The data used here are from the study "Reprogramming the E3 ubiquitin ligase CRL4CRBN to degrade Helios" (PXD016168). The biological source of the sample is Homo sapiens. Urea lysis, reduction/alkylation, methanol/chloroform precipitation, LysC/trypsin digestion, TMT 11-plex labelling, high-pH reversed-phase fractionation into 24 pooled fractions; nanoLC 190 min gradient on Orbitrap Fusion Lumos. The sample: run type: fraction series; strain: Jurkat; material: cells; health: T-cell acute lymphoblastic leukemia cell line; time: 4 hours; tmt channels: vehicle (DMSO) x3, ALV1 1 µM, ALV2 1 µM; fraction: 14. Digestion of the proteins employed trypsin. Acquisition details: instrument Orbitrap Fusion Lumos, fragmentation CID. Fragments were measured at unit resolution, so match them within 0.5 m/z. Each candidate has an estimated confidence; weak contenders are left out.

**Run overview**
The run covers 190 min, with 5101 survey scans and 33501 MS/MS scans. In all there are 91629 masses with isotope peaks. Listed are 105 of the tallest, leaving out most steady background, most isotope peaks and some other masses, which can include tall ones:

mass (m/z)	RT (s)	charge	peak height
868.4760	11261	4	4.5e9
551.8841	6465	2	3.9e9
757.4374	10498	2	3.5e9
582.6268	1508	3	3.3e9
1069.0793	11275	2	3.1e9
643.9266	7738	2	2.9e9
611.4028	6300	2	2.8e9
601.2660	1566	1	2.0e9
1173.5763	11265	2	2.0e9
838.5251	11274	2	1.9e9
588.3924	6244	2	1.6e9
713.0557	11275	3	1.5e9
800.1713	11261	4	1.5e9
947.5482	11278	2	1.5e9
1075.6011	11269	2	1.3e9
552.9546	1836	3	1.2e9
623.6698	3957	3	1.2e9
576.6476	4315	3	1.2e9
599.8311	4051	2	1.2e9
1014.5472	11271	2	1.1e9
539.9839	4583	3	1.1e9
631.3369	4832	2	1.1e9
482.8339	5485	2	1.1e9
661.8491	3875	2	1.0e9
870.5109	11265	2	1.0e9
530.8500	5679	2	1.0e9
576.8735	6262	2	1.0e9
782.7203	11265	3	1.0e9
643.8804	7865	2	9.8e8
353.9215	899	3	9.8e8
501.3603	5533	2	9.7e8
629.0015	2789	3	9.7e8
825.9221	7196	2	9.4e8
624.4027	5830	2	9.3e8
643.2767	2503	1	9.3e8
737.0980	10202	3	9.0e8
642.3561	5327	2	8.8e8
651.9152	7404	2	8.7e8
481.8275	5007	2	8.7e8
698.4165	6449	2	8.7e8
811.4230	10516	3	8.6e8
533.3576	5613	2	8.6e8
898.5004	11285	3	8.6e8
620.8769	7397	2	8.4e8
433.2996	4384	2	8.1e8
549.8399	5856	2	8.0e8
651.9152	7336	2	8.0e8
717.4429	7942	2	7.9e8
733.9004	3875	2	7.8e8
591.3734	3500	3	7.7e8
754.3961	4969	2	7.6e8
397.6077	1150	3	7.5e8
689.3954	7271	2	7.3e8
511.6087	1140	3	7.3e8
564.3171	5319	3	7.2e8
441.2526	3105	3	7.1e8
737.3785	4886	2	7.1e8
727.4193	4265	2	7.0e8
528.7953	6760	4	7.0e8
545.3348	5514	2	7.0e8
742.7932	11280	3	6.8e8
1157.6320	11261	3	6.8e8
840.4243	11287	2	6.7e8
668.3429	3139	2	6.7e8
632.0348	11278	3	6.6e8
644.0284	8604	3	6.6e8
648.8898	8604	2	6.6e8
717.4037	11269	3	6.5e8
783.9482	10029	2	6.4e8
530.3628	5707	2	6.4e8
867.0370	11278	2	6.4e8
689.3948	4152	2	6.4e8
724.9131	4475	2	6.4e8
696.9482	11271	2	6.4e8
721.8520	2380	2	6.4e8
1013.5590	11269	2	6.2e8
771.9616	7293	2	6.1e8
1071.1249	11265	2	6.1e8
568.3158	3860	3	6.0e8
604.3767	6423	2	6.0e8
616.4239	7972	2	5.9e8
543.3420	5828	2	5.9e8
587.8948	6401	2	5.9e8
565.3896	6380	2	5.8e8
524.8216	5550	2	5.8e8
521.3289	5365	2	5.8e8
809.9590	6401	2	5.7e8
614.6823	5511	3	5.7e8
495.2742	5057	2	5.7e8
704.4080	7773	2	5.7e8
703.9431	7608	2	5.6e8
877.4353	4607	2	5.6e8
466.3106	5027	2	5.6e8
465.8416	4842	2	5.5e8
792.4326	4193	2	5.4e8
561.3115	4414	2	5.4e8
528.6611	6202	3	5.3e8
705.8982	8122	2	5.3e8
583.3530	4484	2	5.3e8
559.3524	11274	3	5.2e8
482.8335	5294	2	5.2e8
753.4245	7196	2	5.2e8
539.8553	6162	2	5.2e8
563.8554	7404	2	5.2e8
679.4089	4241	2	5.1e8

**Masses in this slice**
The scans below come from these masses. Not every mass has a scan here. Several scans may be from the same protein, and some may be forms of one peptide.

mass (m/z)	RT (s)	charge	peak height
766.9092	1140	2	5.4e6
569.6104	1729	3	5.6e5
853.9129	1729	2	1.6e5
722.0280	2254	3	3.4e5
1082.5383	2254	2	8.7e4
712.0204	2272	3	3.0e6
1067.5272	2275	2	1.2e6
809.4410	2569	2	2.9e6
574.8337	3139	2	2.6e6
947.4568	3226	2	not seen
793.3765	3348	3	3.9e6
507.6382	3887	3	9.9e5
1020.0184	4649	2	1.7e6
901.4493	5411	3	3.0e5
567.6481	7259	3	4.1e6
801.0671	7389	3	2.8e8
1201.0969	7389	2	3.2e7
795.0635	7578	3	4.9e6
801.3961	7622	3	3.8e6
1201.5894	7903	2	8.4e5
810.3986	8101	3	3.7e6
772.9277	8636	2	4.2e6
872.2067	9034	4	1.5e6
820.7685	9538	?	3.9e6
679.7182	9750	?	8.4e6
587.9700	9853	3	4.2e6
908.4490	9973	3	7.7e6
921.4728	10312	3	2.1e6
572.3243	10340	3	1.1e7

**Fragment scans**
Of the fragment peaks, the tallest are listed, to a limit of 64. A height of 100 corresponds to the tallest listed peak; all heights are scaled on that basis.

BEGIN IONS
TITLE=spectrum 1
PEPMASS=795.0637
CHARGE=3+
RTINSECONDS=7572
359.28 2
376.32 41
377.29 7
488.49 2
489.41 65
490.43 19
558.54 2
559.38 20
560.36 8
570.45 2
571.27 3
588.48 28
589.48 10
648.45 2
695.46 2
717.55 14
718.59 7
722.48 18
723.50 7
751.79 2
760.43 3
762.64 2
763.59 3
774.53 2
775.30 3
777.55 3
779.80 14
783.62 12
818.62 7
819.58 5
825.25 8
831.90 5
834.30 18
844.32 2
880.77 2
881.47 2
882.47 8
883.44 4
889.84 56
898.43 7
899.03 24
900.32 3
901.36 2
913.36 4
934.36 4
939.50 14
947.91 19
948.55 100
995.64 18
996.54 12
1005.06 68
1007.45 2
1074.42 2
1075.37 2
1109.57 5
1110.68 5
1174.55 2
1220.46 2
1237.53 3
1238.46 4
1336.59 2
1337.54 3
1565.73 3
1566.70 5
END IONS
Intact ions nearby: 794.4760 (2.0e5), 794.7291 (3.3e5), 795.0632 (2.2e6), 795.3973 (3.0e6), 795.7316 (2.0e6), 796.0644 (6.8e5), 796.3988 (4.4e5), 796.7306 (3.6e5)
Annotated peaks:
376.32 y1+
489.41 y2+
588.48 y3+
717.55 y4+
818.62 y5+
559.38 b3+
722.48 b4+
882.47 b5+
1109.57 b7+
1565.73 b11+
783.62 b11++
834.30 b12++
898.43 b13++
947.91 b14++
570.45 y3-H2O+
825.25 b12-H2O++
889.84 b13-H2O++
995.64 b6+ or b15-H2O++
377.29 y1+ iso1
490.43 y2+ iso1
560.36 b3+ iso1
718.59 y4+ iso1
723.50 b4+ iso1
819.58 y5+ iso1
883.44 b5+ iso1
Ranked matches:
* [+229.1629]-ETVYC[+57.0215]LND[-18.0106]DDETEVLK[+229.1629] (outside chance)
* [+229.1629]-ETVYC[+57.0215]LNDDDE[-18.0106]TEVLK[+229.1629] (outside chance)
* [+229.1629]-ETVYC[+57.0215]LNDD[-18.0106]DETEVLK[+229.1629] (outside chance)
* [+229.1629]-ETVYC[+57.0215]LNDDD[-18.0106]ETEVLK[+229.1629] (outside chance)
The fragments leave the site open.
From: X-ray repair cross-complementing protein 5 (XRCC5, P13010)

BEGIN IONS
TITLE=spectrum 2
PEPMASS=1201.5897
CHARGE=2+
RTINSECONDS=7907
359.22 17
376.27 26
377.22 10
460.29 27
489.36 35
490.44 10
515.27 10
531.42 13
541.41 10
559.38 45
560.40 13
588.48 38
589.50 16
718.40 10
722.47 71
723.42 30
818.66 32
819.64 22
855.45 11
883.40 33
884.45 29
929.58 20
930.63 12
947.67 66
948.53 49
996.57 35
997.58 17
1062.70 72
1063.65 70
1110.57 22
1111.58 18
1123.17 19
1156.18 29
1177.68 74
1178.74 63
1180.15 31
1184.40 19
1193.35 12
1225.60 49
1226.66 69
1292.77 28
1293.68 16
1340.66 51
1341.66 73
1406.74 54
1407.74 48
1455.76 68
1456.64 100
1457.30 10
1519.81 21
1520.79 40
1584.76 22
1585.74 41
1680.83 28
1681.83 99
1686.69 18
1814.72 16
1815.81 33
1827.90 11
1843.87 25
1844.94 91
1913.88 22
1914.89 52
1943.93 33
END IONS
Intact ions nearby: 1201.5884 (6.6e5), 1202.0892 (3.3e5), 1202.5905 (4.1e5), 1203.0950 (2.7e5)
Annotated peaks:
376.27 y1+
489.36 y2+
588.48 y3+
818.66 y5+
947.67 y6+
1062.70 y7+
1177.68 y8+
1292.77 y9+
1407.74 y10+
1520.79 y11+
1680.83 y12+
1843.87 y13+
359.22 b1+
460.29 b2+
559.38 b3+
722.47 b4+
1110.57 b7+
1225.60 b8+
1340.66 b9+
1455.76 b10+
1584.76 b11+
1814.72 b13+
1913.88 b14+
929.58 y6-H2O+
541.41 b3-H2O+
531.42 a3+
490.44 y2+ iso1
560.40 b3+ iso1
723.42 b4+ iso1
948.53 y6+ iso1
1111.58 b7+ iso1
1178.74 y8+ iso1
1293.68 y9+ iso1
Ranked matches:
* [+229.1629]-ETVYC[+57.0215]LN[+0.9840]DDDETEVLK[+229.1629] (uncertain)
From: X-ray repair cross-complementing protein 5 (XRCC5, P13010), if the peptide is right

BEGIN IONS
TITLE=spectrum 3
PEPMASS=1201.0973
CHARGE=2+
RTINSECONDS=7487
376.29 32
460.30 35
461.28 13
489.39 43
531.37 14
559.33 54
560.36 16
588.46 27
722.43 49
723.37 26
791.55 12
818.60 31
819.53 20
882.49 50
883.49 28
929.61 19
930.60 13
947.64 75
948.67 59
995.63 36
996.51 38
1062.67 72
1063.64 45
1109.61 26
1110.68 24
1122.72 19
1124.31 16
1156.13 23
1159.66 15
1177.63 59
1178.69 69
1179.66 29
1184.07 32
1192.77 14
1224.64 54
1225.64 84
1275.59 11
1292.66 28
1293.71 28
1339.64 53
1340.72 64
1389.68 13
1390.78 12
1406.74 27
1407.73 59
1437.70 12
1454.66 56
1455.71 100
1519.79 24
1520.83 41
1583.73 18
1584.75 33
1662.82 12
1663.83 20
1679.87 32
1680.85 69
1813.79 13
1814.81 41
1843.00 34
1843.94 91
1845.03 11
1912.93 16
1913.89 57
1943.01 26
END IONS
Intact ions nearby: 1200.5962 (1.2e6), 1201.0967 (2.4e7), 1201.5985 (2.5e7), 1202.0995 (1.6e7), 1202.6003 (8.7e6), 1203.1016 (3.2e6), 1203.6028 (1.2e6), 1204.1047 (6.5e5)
Annotated peaks:
376.29 y1+
489.39 y2+
588.46 y3+
818.60 y5+
947.64 y6+
1062.67 y7+
1177.63 y8+
1292.66 y9+
1406.74 y10+
1519.79 y11+
1679.87 y12+
1843.00 y13+
460.30 b2+
559.33 b3+
722.43 b4+
882.49 b5+
995.63 b6+
1109.61 b7+
1224.64 b8+
1339.64 b9+
1454.66 b10+
1583.73 b11+
1813.79 b13+
1912.93 b14+
929.61 y6-H2O+
1159.66 y8-H2O+
1275.59 y9-NH3+
1389.68 y10-NH3+
1662.82 y12-NH3+
1437.70 b10-NH3+
531.37 a3+
461.28 b2+ iso1
560.36 b3+ iso1
723.37 b4+ iso1
819.53 y5+ iso1
883.49 b5+ iso1
1063.64 y7+ iso1
1293.71 y9+ iso1
1390.78 y10-NH3+ iso1
Ranked matches:
* [+229.1629]-ETVYC[+57.0215]LNDDDETEVLK[+229.1629] (secure)
From: X-ray repair cross-complementing protein 5 (XRCC5, P13010)

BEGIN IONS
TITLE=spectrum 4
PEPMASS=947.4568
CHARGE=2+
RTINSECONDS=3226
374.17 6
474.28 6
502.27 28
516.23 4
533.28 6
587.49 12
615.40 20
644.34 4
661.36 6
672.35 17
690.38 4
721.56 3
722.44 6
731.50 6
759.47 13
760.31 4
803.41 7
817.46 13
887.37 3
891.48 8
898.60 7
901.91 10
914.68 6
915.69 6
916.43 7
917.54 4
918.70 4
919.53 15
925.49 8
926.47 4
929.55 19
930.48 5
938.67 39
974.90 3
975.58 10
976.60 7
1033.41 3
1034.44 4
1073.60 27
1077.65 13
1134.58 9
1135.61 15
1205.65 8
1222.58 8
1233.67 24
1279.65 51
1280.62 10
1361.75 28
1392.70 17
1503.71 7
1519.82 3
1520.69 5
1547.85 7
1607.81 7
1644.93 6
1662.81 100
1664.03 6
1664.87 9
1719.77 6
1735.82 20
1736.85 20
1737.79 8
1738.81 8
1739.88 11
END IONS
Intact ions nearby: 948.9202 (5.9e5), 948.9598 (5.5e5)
Annotated peaks:
533.28 y4+
661.36 y5+
817.46 y7+
975.58 y9+
1135.61 y10+
1222.58 y11+
1279.65 y12+
1392.70 y13+
1520.69 y14+
1607.81 y15+
374.17 b2+
502.27 b3+
615.40 b4+
672.35 b5+
759.47 b6+
919.53 b7+
1077.65 b9+
1134.58 b10+
1233.67 b11+
1361.75 b12+
1547.85 b13+
1662.81 b14+
1719.77 b15+
516.23 y4-NH3+
644.34 y5-NH3+
1503.71 y14-NH3+
1644.93 b14-H2O+
474.28 a3+
587.49 a4+
731.50 a6+
891.48 a7+
1519.82 a13+
938.67 precursor-H2O++
1280.62 y12+ iso1
Ranked matches:
* [+229.1629]-GSQIGSC[+57.0215]GTGVQWDGR (secure)
From: tRNA wybutosine-synthesizing protein 4 (LCMT2, O60294)

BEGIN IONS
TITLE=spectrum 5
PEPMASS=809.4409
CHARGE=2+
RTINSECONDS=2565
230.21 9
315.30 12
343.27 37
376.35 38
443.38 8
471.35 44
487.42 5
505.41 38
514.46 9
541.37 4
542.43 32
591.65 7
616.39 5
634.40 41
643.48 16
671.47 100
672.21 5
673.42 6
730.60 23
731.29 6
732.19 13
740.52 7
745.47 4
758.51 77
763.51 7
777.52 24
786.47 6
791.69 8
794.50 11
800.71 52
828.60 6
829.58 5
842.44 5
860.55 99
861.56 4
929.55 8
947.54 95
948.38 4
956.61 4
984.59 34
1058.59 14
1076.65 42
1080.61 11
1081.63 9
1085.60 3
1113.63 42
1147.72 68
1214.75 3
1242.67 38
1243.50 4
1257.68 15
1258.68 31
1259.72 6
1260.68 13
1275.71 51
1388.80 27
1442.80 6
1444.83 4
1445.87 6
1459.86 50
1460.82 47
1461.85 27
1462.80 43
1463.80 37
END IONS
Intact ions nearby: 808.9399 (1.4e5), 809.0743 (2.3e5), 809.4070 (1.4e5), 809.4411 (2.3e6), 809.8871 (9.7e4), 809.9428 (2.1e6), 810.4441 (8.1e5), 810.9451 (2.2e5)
Annotated peaks:
376.35 y1+
505.41 y2+
634.40 y3+
763.51 y4+
860.55 y5+
947.54 y6+
1076.65 y7+
1147.72 y8+
1275.71 y9+
343.27 b1+
471.35 b2+
542.43 b3+
671.47 b4+
758.51 b5+
984.59 b7+
1113.63 b8+
1242.67 b9+
487.42 y2-H2O+
616.39 y3-H2O+
745.47 y4-H2O+
842.44 y5-H2O+
929.55 y6-H2O+
1058.59 y7-H2O+
1257.68 y9-H2O+
1258.68 y9-NH3+
740.52 b5-H2O+
315.30 a1+
443.38 a2+
514.46 a3+
643.48 a4+
730.60 a5+
956.61 a7+
1085.60 a8+
1214.75 a9+
800.71 precursor-H2O++
861.56 y5+ iso1
948.38 y6+ iso1
1243.50 b9+ iso1
1259.72 y9-NH3+ iso1
Ranked matches:
* [+229.1629]-LQAESPEEEK[+229.1629] (secure)
From: Kinesin-like protein KIF21B (KIF21B, O75037)

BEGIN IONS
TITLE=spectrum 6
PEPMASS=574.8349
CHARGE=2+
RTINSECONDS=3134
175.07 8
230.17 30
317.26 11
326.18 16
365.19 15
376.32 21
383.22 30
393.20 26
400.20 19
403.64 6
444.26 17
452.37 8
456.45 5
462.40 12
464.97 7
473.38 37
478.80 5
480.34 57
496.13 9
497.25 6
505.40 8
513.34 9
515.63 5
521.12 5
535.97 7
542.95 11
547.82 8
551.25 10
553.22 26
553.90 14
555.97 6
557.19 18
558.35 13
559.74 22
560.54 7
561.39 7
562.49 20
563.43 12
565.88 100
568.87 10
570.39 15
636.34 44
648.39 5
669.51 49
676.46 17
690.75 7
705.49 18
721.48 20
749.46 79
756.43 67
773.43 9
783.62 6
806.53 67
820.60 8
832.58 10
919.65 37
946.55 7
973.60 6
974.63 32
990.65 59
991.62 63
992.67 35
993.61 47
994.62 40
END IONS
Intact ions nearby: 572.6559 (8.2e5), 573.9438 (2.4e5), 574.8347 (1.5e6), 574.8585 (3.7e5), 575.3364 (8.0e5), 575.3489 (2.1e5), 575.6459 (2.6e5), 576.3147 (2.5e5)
Annotated peaks:
175.07 y1+
400.20 y4+
513.34 y5+
570.39 y6+
669.51 y7+
756.43 y8+
393.20 b1+
480.34 b2+
636.34 b4+
749.46 b5+
806.53 b6+
974.63 b8+
326.18 y3-NH3+
462.40 b2-H2O+
365.19 a1+
452.37 a2+
551.25 a3+
721.48 a5+
946.55 a8+
565.88 precursor-H2O++
Ranked matches:
* [+229.1629]-YSVGIGPAR (secure)
From: Probable ATP-dependent RNA helicase DDX60 (DDX60, Q8IY21)

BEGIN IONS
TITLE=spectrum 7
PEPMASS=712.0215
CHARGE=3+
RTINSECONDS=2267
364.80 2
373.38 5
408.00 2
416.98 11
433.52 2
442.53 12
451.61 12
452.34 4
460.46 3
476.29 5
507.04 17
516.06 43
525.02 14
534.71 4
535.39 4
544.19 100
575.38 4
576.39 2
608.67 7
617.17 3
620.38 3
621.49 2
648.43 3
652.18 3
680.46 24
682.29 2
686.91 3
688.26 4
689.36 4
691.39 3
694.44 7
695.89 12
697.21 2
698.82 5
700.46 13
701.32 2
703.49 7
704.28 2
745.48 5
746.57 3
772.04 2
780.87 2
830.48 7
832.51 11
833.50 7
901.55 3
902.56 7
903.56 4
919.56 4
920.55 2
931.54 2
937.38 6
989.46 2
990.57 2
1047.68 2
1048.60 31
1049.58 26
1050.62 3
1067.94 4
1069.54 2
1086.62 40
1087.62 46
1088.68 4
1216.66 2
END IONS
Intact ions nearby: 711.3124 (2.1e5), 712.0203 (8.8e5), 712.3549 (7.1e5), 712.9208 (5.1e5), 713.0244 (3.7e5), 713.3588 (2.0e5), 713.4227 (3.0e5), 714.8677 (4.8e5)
Annotated peaks:
476.29 y4+
575.38 y5+
1086.62 y10+
544.19 y10++
745.48 b6+
832.51 b7+
416.98 b7++
919.56 b8+
1048.60 b9+
525.02 b9++
901.55 b8-H2O+
516.06 b9-H2O++
746.57 b6+ iso1
833.50 b7+ iso1
920.55 b8+ iso1
Ranked matches:
* [+229.1629]-TVNSGGSSEPSPTEVDVSR (secure)
From: F-box only protein 38 (FBXO38, Q6PIJ6)

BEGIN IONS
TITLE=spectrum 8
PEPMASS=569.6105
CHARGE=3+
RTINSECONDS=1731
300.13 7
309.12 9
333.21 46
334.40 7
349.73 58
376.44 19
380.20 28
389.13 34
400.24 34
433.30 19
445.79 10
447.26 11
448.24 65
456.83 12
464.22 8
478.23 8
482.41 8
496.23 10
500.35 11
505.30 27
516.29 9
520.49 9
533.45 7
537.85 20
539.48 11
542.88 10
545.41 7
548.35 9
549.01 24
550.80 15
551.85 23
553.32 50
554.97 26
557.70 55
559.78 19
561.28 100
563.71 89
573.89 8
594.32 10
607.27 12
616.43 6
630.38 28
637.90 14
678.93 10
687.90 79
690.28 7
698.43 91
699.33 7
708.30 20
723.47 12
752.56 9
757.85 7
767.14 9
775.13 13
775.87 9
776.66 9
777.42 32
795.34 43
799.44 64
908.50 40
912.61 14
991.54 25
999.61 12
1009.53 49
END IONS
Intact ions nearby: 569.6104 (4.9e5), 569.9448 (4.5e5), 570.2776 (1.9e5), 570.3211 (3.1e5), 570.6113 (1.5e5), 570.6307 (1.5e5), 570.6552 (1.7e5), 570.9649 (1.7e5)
Annotated peaks:
333.21 y3+
448.24 y4+
561.28 y5+
698.43 y6+
349.73 y6++
799.44 y7+
400.24 y7++
912.61 y8+
456.83 y8++
999.61 y9+
500.35 y9++
550.80 y10++
447.26 b2+
607.27 b3+
708.30 b4+
795.34 b5+
908.50 b6+
1009.53 b7+
505.30 b7++
573.89 b8++
630.38 b9++
687.90 b10++
723.47 b11++
767.14 b12++
690.28 b4-H2O+
445.79 b6-H2O++
496.23 b7-H2O++
678.93 b10-H2O++
757.85 b12-H2O++
563.71 precursor-H2O+++
699.33 y6+ iso1
Ranked matches:
* [+229.1629]-GC[+57.0215]C[+57.0215]TSLTHLDASR (secure)
From: Capping protein, Arp2/3 and myosin-I linker protein 2 (CARMIL2, Q6F5E8)

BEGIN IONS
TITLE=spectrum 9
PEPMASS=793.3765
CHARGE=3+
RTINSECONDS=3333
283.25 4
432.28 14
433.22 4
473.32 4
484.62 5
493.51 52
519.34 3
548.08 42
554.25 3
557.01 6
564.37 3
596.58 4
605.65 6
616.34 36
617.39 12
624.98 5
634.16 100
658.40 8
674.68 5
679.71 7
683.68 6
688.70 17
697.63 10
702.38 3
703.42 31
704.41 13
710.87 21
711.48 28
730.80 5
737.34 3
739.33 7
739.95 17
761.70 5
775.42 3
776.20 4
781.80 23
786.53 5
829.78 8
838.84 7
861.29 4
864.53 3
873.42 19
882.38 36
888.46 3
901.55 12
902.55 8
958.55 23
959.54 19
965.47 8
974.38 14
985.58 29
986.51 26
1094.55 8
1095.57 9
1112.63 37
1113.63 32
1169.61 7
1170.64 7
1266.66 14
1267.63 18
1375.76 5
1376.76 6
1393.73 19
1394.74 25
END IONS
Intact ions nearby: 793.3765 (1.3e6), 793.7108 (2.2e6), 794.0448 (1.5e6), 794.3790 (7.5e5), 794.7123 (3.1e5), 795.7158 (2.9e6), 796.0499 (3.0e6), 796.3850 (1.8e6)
Annotated peaks:
432.28 y3+
519.34 y4+
616.34 y5+
703.42 y6+
888.46 y8+
985.58 y9+
493.51 y9++
1169.61 y11+
1266.66 y12+
634.16 y12++
710.87 y14++
739.33 y15++
473.32 b2+
658.40 b4+
786.53 b5+
901.55 b6+
958.55 b7+
1112.63 b9+
1393.73 b12+
697.63 b12++
882.38 b16++
974.38 b18++
624.98 y12-H2O++
1094.55 b9-H2O+
1095.57 b9-NH3+
1375.76 b12-H2O+
1376.76 b12-NH3+
688.70 b12-H2O++
433.22 y3+ iso1
617.39 y5+ iso1
704.41 y6+ iso1
902.55 b6+ iso1
1113.63 b9+ iso1
Ranked matches:
* [+229.1629]-GWGQQDGPGPPSPGQSPSPC[+57.0215]R (secure)
From: Capping protein, Arp2/3 and myosin-I linker protein 2 (CARMIL2, Q6F5E8)

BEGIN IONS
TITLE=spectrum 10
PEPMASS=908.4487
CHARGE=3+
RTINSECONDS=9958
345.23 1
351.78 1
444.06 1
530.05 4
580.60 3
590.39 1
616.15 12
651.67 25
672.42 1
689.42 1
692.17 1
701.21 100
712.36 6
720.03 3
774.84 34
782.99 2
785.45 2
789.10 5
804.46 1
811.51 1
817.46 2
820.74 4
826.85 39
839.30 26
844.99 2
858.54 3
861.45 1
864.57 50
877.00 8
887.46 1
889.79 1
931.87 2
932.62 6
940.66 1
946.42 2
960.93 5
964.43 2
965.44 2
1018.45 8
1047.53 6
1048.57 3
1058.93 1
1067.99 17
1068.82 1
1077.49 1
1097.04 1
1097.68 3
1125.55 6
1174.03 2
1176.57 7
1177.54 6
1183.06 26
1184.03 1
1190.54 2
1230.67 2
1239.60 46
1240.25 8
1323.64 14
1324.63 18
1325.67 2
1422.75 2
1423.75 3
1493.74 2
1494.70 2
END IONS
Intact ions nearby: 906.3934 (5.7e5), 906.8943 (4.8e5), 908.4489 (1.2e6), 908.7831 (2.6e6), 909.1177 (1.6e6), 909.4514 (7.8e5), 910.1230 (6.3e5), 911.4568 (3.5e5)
Annotated peaks:
1047.53 y10+
1176.57 y11+
1323.64 y12+
1422.75 y13+
1493.74 y14+
530.05 b6++
580.60 b7++
1230.67 b8+
616.15 b8++
651.67 b9++
701.21 b10++
774.84 b11++
839.30 b12++
960.93 b15++
1018.45 b16++
1067.99 b17++
1183.06 b19++
1239.60 b20++
1048.57 y10+ iso1
1177.54 y11+ iso1
Ranked matches:
* [+229.1629]-DK[+229.1629]PSGDTAAVFEEGGDVDDLLD (secure)
From: X-ray repair cross-complementing protein 5 (XRCC5, P13010)

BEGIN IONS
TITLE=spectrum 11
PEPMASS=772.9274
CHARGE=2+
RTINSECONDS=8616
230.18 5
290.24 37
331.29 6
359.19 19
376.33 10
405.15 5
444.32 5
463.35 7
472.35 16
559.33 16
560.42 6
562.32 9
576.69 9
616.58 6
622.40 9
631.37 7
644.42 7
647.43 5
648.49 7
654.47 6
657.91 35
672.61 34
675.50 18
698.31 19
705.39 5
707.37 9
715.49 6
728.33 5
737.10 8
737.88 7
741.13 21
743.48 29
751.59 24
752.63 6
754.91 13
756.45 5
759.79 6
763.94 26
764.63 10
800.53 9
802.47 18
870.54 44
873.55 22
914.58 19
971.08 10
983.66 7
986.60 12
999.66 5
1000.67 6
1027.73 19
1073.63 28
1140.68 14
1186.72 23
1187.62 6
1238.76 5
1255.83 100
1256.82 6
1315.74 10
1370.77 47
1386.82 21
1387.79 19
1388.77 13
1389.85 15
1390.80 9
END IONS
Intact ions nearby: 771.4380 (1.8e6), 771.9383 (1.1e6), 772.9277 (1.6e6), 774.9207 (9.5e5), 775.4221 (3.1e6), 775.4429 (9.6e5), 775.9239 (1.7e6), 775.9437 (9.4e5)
Annotated peaks:
290.24 y2+
405.15 y3+
631.37 y5+
802.47 y7+
873.55 y8+
986.60 y9+
1073.63 y10+
1186.72 y11+
359.19 b1+
472.35 b2+
559.33 b3+
672.61 b4+
743.48 b5+
800.53 b6+
914.58 b7+
1027.73 b8+
1140.68 b9+
1255.83 b10+
1370.77 b11+
728.33 y6-NH3+
654.47 b4-H2O+
1238.76 b10-NH3+
331.29 a1+
444.32 a2+
644.42 a4+
715.49 a5+
999.66 a8+
763.94 precursor-H2O++
560.42 b3+ iso1
1187.62 y11+ iso1
1256.82 b10+ iso1
Ranked matches:
* [+229.1629]-ELSLAGNLLDDR (secure)
From: Capping protein, Arp2/3 and myosin-I linker protein 2 (CARMIL2, Q6F5E8)

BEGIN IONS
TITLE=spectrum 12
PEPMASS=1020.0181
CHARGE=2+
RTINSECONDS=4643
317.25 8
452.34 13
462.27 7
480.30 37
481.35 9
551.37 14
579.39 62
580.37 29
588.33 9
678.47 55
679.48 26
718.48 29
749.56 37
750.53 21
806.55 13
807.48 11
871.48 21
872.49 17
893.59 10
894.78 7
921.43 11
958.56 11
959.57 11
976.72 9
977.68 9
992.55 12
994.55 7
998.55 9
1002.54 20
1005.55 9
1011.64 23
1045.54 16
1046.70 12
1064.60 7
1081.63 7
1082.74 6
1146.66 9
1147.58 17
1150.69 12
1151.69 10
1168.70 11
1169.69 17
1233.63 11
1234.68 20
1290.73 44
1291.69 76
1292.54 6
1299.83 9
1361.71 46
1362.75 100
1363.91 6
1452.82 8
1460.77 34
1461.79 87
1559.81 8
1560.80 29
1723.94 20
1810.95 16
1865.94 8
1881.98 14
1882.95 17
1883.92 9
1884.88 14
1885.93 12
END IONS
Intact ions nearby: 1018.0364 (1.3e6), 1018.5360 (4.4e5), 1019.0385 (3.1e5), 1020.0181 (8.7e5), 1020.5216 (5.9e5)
Annotated peaks:
588.33 y4+
871.48 y7+
958.56 y8+
1045.54 y9+
1146.66 y10+
1233.63 y11+
1290.73 y12+
1361.71 y13+
1460.77 y14+
1559.81 y15+
317.25 b1+
480.30 b2+
579.39 b3+
678.47 b4+
749.56 b5+
806.55 b6+
893.59 b7+
994.55 b8+
1081.63 b9+
1168.70 b10+
462.27 b2-H2O+
1064.60 b9-NH3+
1150.69 b10-H2O+
452.34 a2+
551.37 a3+
481.35 b2+ iso1
580.37 b3+ iso1
679.48 b4+ iso1
750.53 b5+ iso1
894.78 b7+ iso1
1046.70 y9+ iso1
1151.69 b10-H2O+ iso1
Ranked matches:
* [+229.1629]-SYVVAGSTSSPSVSYYR (secure)
From: Phosphoinositide 3-kinase regulatory subunit 4 (PIK3R4, Q99570)

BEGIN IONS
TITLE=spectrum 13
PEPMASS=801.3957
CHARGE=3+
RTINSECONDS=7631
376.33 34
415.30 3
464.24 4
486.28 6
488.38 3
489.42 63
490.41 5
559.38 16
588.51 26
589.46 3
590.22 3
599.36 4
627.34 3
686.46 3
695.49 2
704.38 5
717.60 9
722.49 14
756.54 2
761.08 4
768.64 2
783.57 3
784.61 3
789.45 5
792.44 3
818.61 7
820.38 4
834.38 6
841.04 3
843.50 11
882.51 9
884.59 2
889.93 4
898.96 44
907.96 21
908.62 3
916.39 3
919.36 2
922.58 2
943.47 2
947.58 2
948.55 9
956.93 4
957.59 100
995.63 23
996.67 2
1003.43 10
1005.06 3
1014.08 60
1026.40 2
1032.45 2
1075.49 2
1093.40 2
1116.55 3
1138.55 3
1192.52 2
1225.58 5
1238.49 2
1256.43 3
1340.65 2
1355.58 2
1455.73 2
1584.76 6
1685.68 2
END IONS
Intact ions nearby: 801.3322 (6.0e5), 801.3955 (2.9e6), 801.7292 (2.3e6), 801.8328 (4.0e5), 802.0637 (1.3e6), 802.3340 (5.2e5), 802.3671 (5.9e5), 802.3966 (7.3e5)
Compared with scan 3, this peptide measures about 0.99 Da heavier. The peaks in common include scan 3's b3+, b4+, b5+, b6+, y1+, y2+, y3+ and y5+.
Annotated peaks:
376.33 y1+
489.42 y2+
588.51 y3+
717.60 y4+
818.61 y5+
761.08 y11++
841.04 y12++
922.58 y13++
559.38 b3+
722.49 b4+
882.51 b5+
995.63 b6+
1225.58 b8+
1340.65 b9+
1455.73 b10+
1584.76 b11+
843.50 b12++
907.96 b13++
957.59 b14++
1014.08 b15++
898.96 b13-H2O++
948.55 b14-H2O++
1005.06 b15-H2O++
490.41 y2+ iso1
996.67 b6+ iso1
Ranked matches:
* [+229.1629]-ETVYC[+57.0215]LN[+0.9840]DDDETEVLK[+229.1629] (probable)
From: X-ray repair cross-complementing protein 5 (XRCC5, P13010)

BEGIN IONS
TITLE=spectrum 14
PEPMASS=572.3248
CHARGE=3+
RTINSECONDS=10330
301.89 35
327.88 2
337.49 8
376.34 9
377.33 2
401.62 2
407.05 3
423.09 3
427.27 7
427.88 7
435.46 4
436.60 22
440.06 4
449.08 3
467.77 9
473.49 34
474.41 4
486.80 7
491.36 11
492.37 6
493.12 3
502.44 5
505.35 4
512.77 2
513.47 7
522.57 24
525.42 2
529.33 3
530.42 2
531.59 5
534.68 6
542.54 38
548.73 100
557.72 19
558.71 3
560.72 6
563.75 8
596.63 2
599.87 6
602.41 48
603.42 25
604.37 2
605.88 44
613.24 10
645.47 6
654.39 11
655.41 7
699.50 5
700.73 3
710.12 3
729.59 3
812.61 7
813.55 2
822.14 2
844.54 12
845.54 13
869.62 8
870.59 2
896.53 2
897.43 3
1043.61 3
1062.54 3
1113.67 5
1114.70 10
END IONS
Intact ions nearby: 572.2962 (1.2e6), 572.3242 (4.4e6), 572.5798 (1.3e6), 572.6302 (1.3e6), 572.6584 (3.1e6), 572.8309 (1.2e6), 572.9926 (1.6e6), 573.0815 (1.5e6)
Annotated peaks: nothing assigned
Ranked matches: no confident match

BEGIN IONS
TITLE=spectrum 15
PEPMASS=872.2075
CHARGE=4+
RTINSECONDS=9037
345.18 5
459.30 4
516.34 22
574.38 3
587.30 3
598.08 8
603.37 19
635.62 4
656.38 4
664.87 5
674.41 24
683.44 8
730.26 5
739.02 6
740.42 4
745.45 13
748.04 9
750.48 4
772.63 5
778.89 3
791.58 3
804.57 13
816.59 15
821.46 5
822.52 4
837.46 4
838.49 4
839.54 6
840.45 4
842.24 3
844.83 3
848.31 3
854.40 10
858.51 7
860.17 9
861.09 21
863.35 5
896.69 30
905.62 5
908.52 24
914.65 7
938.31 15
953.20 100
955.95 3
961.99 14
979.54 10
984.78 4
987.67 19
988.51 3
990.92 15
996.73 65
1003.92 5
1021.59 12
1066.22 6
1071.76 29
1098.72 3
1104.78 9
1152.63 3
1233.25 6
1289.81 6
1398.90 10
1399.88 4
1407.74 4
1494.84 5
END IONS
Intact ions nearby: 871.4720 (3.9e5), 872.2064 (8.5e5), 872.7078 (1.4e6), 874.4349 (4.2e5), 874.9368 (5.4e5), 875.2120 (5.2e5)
Annotated peaks:
345.18 y3+
459.30 y4+
516.34 y5+
603.37 y6+
674.41 y7+
745.45 y8+
908.52 y9+
1021.59 y10+
1152.63 y11+
1494.84 y15+
748.04 y15++
791.58 y16++
858.51 b7+
683.44 b11++
740.42 b12++
804.57 b13++
861.09 b14++
896.69 b15++
953.20 b16++
996.73 b17++
1233.25 b22++
1289.81 b23++
574.38 a4+
987.67 b8+ or b17-H2O++
Ranked matches:
* [+229.1629]-AITSAQGEHQINQIALSPSGTMLYAASGNAVR (secure)
From: Kinesin-like protein KIF21B (KIF21B, O75037)

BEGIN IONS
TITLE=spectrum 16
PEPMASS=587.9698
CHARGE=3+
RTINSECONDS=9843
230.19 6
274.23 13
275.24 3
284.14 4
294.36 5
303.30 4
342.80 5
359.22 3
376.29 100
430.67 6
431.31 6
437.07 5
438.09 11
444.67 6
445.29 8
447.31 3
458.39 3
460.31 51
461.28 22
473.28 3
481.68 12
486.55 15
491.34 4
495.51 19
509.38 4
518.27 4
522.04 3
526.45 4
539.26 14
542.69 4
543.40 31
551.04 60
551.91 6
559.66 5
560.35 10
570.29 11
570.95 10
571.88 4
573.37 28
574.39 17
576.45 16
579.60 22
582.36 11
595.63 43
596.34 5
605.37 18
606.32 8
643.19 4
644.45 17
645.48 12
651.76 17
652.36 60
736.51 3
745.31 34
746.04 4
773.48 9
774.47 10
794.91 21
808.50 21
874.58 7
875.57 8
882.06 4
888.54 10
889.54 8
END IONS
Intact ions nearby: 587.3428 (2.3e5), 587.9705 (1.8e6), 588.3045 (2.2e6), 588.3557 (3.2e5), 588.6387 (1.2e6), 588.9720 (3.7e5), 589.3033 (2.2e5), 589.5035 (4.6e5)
Annotated peaks:
274.23 y2+
460.31 y3+
573.37 y4+
644.45 y5+
773.48 y6+
874.58 y7+
438.09 y7++
579.60 y9++
518.27 b2+
605.37 b3+
888.54 b5+
495.51 b6++
595.63 b8++
651.76 b9++
745.31 b10++
551.04 b7-H2O++
582.36 precursor-H2O+++
461.28 y3+ iso1
606.32 b3+ iso1
Ranked matches:
* [+229.1629]-C[+57.0215]QSPWTEALWVR (secure)
From: Integrator complex assembly factor BRAT1 (BRAT1, Q6PJG6)

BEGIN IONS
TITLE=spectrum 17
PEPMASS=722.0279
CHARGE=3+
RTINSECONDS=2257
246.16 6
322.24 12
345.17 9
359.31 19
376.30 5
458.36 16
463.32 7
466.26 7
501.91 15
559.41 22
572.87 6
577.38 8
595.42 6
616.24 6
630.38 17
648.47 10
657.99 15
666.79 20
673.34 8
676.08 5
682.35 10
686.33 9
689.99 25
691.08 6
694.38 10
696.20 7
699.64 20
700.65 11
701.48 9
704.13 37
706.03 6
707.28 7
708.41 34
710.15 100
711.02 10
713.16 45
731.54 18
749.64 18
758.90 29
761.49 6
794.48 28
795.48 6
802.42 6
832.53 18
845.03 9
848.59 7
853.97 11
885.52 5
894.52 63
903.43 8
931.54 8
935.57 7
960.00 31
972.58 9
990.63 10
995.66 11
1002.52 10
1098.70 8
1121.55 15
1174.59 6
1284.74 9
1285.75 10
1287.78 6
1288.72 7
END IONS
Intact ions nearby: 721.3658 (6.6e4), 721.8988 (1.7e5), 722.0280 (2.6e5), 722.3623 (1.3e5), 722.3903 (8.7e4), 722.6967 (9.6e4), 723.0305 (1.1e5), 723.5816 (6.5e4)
Annotated peaks:
246.16 y2+
359.31 y3+
559.41 y5+
630.38 y6+
731.54 y7+
832.53 y8+
990.63 y10+
802.42 b5+
931.54 b6+
466.26 b6++
1002.52 b7+
501.91 b7++
1174.59 b9+
616.24 b10++
666.79 b11++
960.00 b17++
995.66 b18++
972.58 y10-H2O+
572.87 y12-H2O++
657.99 b11-H2O++
708.41 b12-H2O++
758.90 b13-H2O++
894.52 b16-H2O++
458.36 y4+ or b2+
794.48 b14-H2O++ or y16-H2O++
845.03 b15-H2O++ or y17-H2O++
853.97 y17++ or b15++
Ranked matches:
* [+229.1629]-NNTNEEAGDGTTTATVLAR (secure)
From: 60 kDa heat shock protein, mitochondrial (HSPD1, P10809)

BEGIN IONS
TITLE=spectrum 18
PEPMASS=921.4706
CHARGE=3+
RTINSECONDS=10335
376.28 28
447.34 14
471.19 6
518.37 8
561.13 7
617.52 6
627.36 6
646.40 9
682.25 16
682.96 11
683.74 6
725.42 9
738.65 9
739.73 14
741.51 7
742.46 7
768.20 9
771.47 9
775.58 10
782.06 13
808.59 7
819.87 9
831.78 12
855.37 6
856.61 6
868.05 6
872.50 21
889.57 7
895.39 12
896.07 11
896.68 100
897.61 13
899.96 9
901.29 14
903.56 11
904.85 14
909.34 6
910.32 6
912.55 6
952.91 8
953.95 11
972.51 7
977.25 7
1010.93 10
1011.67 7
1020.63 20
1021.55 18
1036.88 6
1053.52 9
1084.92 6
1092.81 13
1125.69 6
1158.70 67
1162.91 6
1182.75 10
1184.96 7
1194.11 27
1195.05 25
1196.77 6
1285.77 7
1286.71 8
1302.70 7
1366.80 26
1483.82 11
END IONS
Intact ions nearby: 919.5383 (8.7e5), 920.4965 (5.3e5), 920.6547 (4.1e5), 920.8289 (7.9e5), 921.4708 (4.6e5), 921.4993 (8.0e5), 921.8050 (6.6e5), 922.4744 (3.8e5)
Annotated peaks:
376.28 y1+
447.34 y2+
518.37 y3+
646.40 y4+
775.58 y5+
1053.52 y7+
1182.75 y8+
819.87 y13++
1125.69 b8+
1196.77 b9+
627.36 b10++
1366.80 b11+
1158.70 b19++
1194.11 b20++
725.42 b12-H2O++
782.06 b13-H2O++
Ranked matches:
* [+229.1629]-VTISGDYC[+57.0215]AGITLEDYEQAAK[+229.1629] (secure)
From: AMP deaminase 3 (AMPD3, Q01432)

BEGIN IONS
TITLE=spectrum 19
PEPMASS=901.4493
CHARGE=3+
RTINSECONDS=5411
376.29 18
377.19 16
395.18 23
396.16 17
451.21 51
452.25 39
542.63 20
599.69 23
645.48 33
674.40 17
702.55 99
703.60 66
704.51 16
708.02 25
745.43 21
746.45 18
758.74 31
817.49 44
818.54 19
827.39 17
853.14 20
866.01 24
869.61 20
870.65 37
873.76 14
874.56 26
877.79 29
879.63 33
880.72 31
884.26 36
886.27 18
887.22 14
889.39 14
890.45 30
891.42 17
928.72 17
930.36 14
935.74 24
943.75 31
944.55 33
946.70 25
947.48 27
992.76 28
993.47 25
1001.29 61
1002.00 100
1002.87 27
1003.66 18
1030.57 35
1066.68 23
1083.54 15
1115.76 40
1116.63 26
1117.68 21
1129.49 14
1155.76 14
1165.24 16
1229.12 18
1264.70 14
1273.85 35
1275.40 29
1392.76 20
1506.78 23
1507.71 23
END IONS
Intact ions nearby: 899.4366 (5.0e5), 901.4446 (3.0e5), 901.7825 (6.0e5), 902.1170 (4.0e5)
Annotated peaks:
376.29 y1+
645.48 y4+
702.55 y5+
817.49 y6+
946.70 y7+
1083.54 y8+
542.63 y8++
674.40 b4+
745.43 b5+
943.75 b14++
1001.29 b15++
1066.68 y8-NH3+
818.54 y6+ iso1
Ranked matches:
* [+229.1629]-DQ[+0.9840]VTAQEIFQDNHEDGPTAK[+229.1629] (probable)
From: X-ray repair cross-complementing protein 5 (XRCC5, P13010)

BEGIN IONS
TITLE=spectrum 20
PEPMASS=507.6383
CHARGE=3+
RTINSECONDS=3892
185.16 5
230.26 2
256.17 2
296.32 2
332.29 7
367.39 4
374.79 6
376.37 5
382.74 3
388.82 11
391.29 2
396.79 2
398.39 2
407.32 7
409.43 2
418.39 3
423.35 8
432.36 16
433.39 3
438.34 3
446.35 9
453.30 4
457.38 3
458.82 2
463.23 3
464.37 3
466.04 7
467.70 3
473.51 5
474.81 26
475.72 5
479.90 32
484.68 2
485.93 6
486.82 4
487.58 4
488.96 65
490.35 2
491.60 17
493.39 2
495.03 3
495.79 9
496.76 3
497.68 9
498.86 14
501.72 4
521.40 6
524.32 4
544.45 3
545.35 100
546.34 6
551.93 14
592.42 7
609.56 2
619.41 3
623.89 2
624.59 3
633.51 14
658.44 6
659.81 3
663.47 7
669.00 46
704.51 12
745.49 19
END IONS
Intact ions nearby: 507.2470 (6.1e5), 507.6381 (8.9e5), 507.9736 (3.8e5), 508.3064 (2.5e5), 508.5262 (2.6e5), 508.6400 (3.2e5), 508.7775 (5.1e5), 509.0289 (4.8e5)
Annotated peaks:
545.35 y4+
658.44 y5+
745.49 y6+
551.93 y7++
633.51 y8++
669.00 y9++
446.35 y9+++
704.51 y10++
185.16 b2+
256.17 b3+
388.82 b5++
488.96 b7++
423.35 b6-H2O++
479.90 b7-H2O++
432.36 y3+ or b6++
546.34 y4+ iso1
Ranked matches:
* IAAYK[+229.1629]SILQER (secure)
From: X-ray repair cross-complementing protein 5 (XRCC5, P13010)

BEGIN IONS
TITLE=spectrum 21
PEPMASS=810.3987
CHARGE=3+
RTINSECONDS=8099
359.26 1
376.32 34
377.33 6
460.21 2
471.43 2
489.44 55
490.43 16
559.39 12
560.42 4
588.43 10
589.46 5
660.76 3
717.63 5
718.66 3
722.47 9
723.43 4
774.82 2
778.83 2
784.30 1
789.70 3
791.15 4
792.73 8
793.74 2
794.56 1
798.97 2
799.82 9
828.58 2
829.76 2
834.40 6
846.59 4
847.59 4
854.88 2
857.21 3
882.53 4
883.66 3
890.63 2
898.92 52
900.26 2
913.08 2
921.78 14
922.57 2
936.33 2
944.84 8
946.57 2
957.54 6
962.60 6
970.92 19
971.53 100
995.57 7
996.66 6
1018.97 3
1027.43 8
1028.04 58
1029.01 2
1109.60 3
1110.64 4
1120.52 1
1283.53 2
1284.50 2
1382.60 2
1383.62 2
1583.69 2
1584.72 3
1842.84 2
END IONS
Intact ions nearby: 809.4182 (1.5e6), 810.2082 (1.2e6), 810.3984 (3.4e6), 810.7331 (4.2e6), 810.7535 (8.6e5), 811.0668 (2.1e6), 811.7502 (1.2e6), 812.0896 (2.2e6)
Compared with scan 3, this peptide measures about 27.99 Da heavier. The peaks in common include that scan's b4+, b5+, b6+, b7+, b11+, y1+, y2+ and y3+. Shifted by that mass: scan 3's y5+ to 846.59.
Annotated peaks:
376.32 y1+
489.44 y2+
588.43 y3+
717.63 y4+
846.59 y5+
660.76 y9++
359.26 b1+
559.39 b3+
722.47 b4+
882.53 b5+
995.57 b6+
1109.60 b7+
1583.69 b11+
857.21 b12++
921.78 b13++
970.92 b14++
828.58 y5-H2O+
957.54 y6-H2O+
377.33 y1+ iso1
490.43 y2+ iso1
560.42 b3+ iso1
589.46 y3+ iso1
723.43 b4+ iso1
883.66 b5+ iso1
Ranked matches:
* [+229.1629]-ETVYC[+57.0215]LNDDDET[+27.9949]EVLK[+229.1629] (probable)
From: X-ray repair cross-complementing protein 5 (XRCC5, P13010)

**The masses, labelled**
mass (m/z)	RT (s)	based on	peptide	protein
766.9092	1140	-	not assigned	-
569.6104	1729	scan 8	[+229.1629]-GC[+57.0215]C[+57.0215]TSLTHLDASR	CARMIL2
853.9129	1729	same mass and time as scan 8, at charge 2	[+229.1629]-GC[+57.0215]C[+57.0215]TSLTHLDASR	CARMIL2
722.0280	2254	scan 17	[+229.1629]-NNTNEEAGDGTTTATVLAR	HSPD1
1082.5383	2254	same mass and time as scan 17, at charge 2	[+229.1629]-NNTNEEAGDGTTTATVLAR	HSPD1
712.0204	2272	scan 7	[+229.1629]-TVNSGGSSEPSPTEVDVSR	FBXO38
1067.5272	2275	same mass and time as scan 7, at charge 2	[+229.1629]-TVNSGGSSEPSPTEVDVSR	FBXO38
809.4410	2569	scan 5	[+229.1629]-LQAESPEEEK[+229.1629]	KIF21B
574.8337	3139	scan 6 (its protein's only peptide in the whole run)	[+229.1629]-YSVGIGPAR	DDX60 (rests on one peptide)
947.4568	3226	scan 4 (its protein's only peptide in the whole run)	[+229.1629]-GSQIGSC[+57.0215]GTGVQWDGR	LCMT2 (rests on one peptide)
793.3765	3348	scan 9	[+229.1629]-GWGQQDGPGPPSPGQSPSPC[+57.0215]R	CARMIL2
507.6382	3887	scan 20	IAAYK[+229.1629]SILQER	XRCC5
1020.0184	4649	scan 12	[+229.1629]-SYVVAGSTSSPSVSYYR	PIK3R4
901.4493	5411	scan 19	[+229.1629]-DQ[+0.9840]VTAQEIFQDNHEDGPTAK[+229.1629]	XRCC5
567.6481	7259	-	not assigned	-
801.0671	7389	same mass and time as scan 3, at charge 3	[+229.1629]-ETVYC[+57.0215]LNDDDETEVLK[+229.1629]	XRCC5
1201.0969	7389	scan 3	[+229.1629]-ETVYC[+57.0215]LNDDDETEVLK[+229.1629]	XRCC5
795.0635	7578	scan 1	[+229.1629]-ETVYC[+57.0215]LND[-18.0106]DDETEVLK[+229.1629] (site uncertain)	XRCC5
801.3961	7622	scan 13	[+229.1629]-ETVYC[+57.0215]LN[+0.9840]DDDETEVLK[+229.1629]	XRCC5
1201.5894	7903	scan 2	[+229.1629]-ETVYC[+57.0215]LN[+0.9840]DDDETEVLK[+229.1629] (only a guess)	XRCC5, if the peptide is right
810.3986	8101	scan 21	[+229.1629]-ETVYC[+57.0215]LNDDDET[+27.9949]EVLK[+229.1629]	XRCC5
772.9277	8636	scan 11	[+229.1629]-ELSLAGNLLDDR	CARMIL2
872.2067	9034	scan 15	[+229.1629]-AITSAQGEHQINQIALSPSGTMLYAASGNAVR	KIF21B
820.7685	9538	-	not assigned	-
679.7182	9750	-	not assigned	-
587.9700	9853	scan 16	[+229.1629]-C[+57.0215]QSPWTEALWVR	BRAT1
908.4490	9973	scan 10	[+229.1629]-DK[+229.1629]PSGDTAAVFEEGGDVDDLLD	XRCC5
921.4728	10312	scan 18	[+229.1629]-VTISGDYC[+57.0215]AGITLEDYEQAAK[+229.1629]	AMPD3
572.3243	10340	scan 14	not assigned	-

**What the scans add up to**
- Scans 1, 3, 10, 13, 19, 20 and 21: 4 peptides of X-ray repair cross-complementing protein 5 (XRCC5, P13010). These scans cover residues 261-271, 292-307, 546-565 and 709-730 of its 732 residues. Scan 2 may belong here too.
- Scans 5 and 15: 2 peptides of Kinesin-like protein KIF21B (KIF21B, O75037). These scans cover residues 964-973 and 1405-1436 of its 1637 residues.
- Scans 8, 9 and 11: 3 peptides of Capping protein, Arp2/3 and myosin-I linker protein 2 (CARMIL2, Q6F5E8). These scans cover residues 279-290, 427-439 and 1304-1324 of its 1435 residues.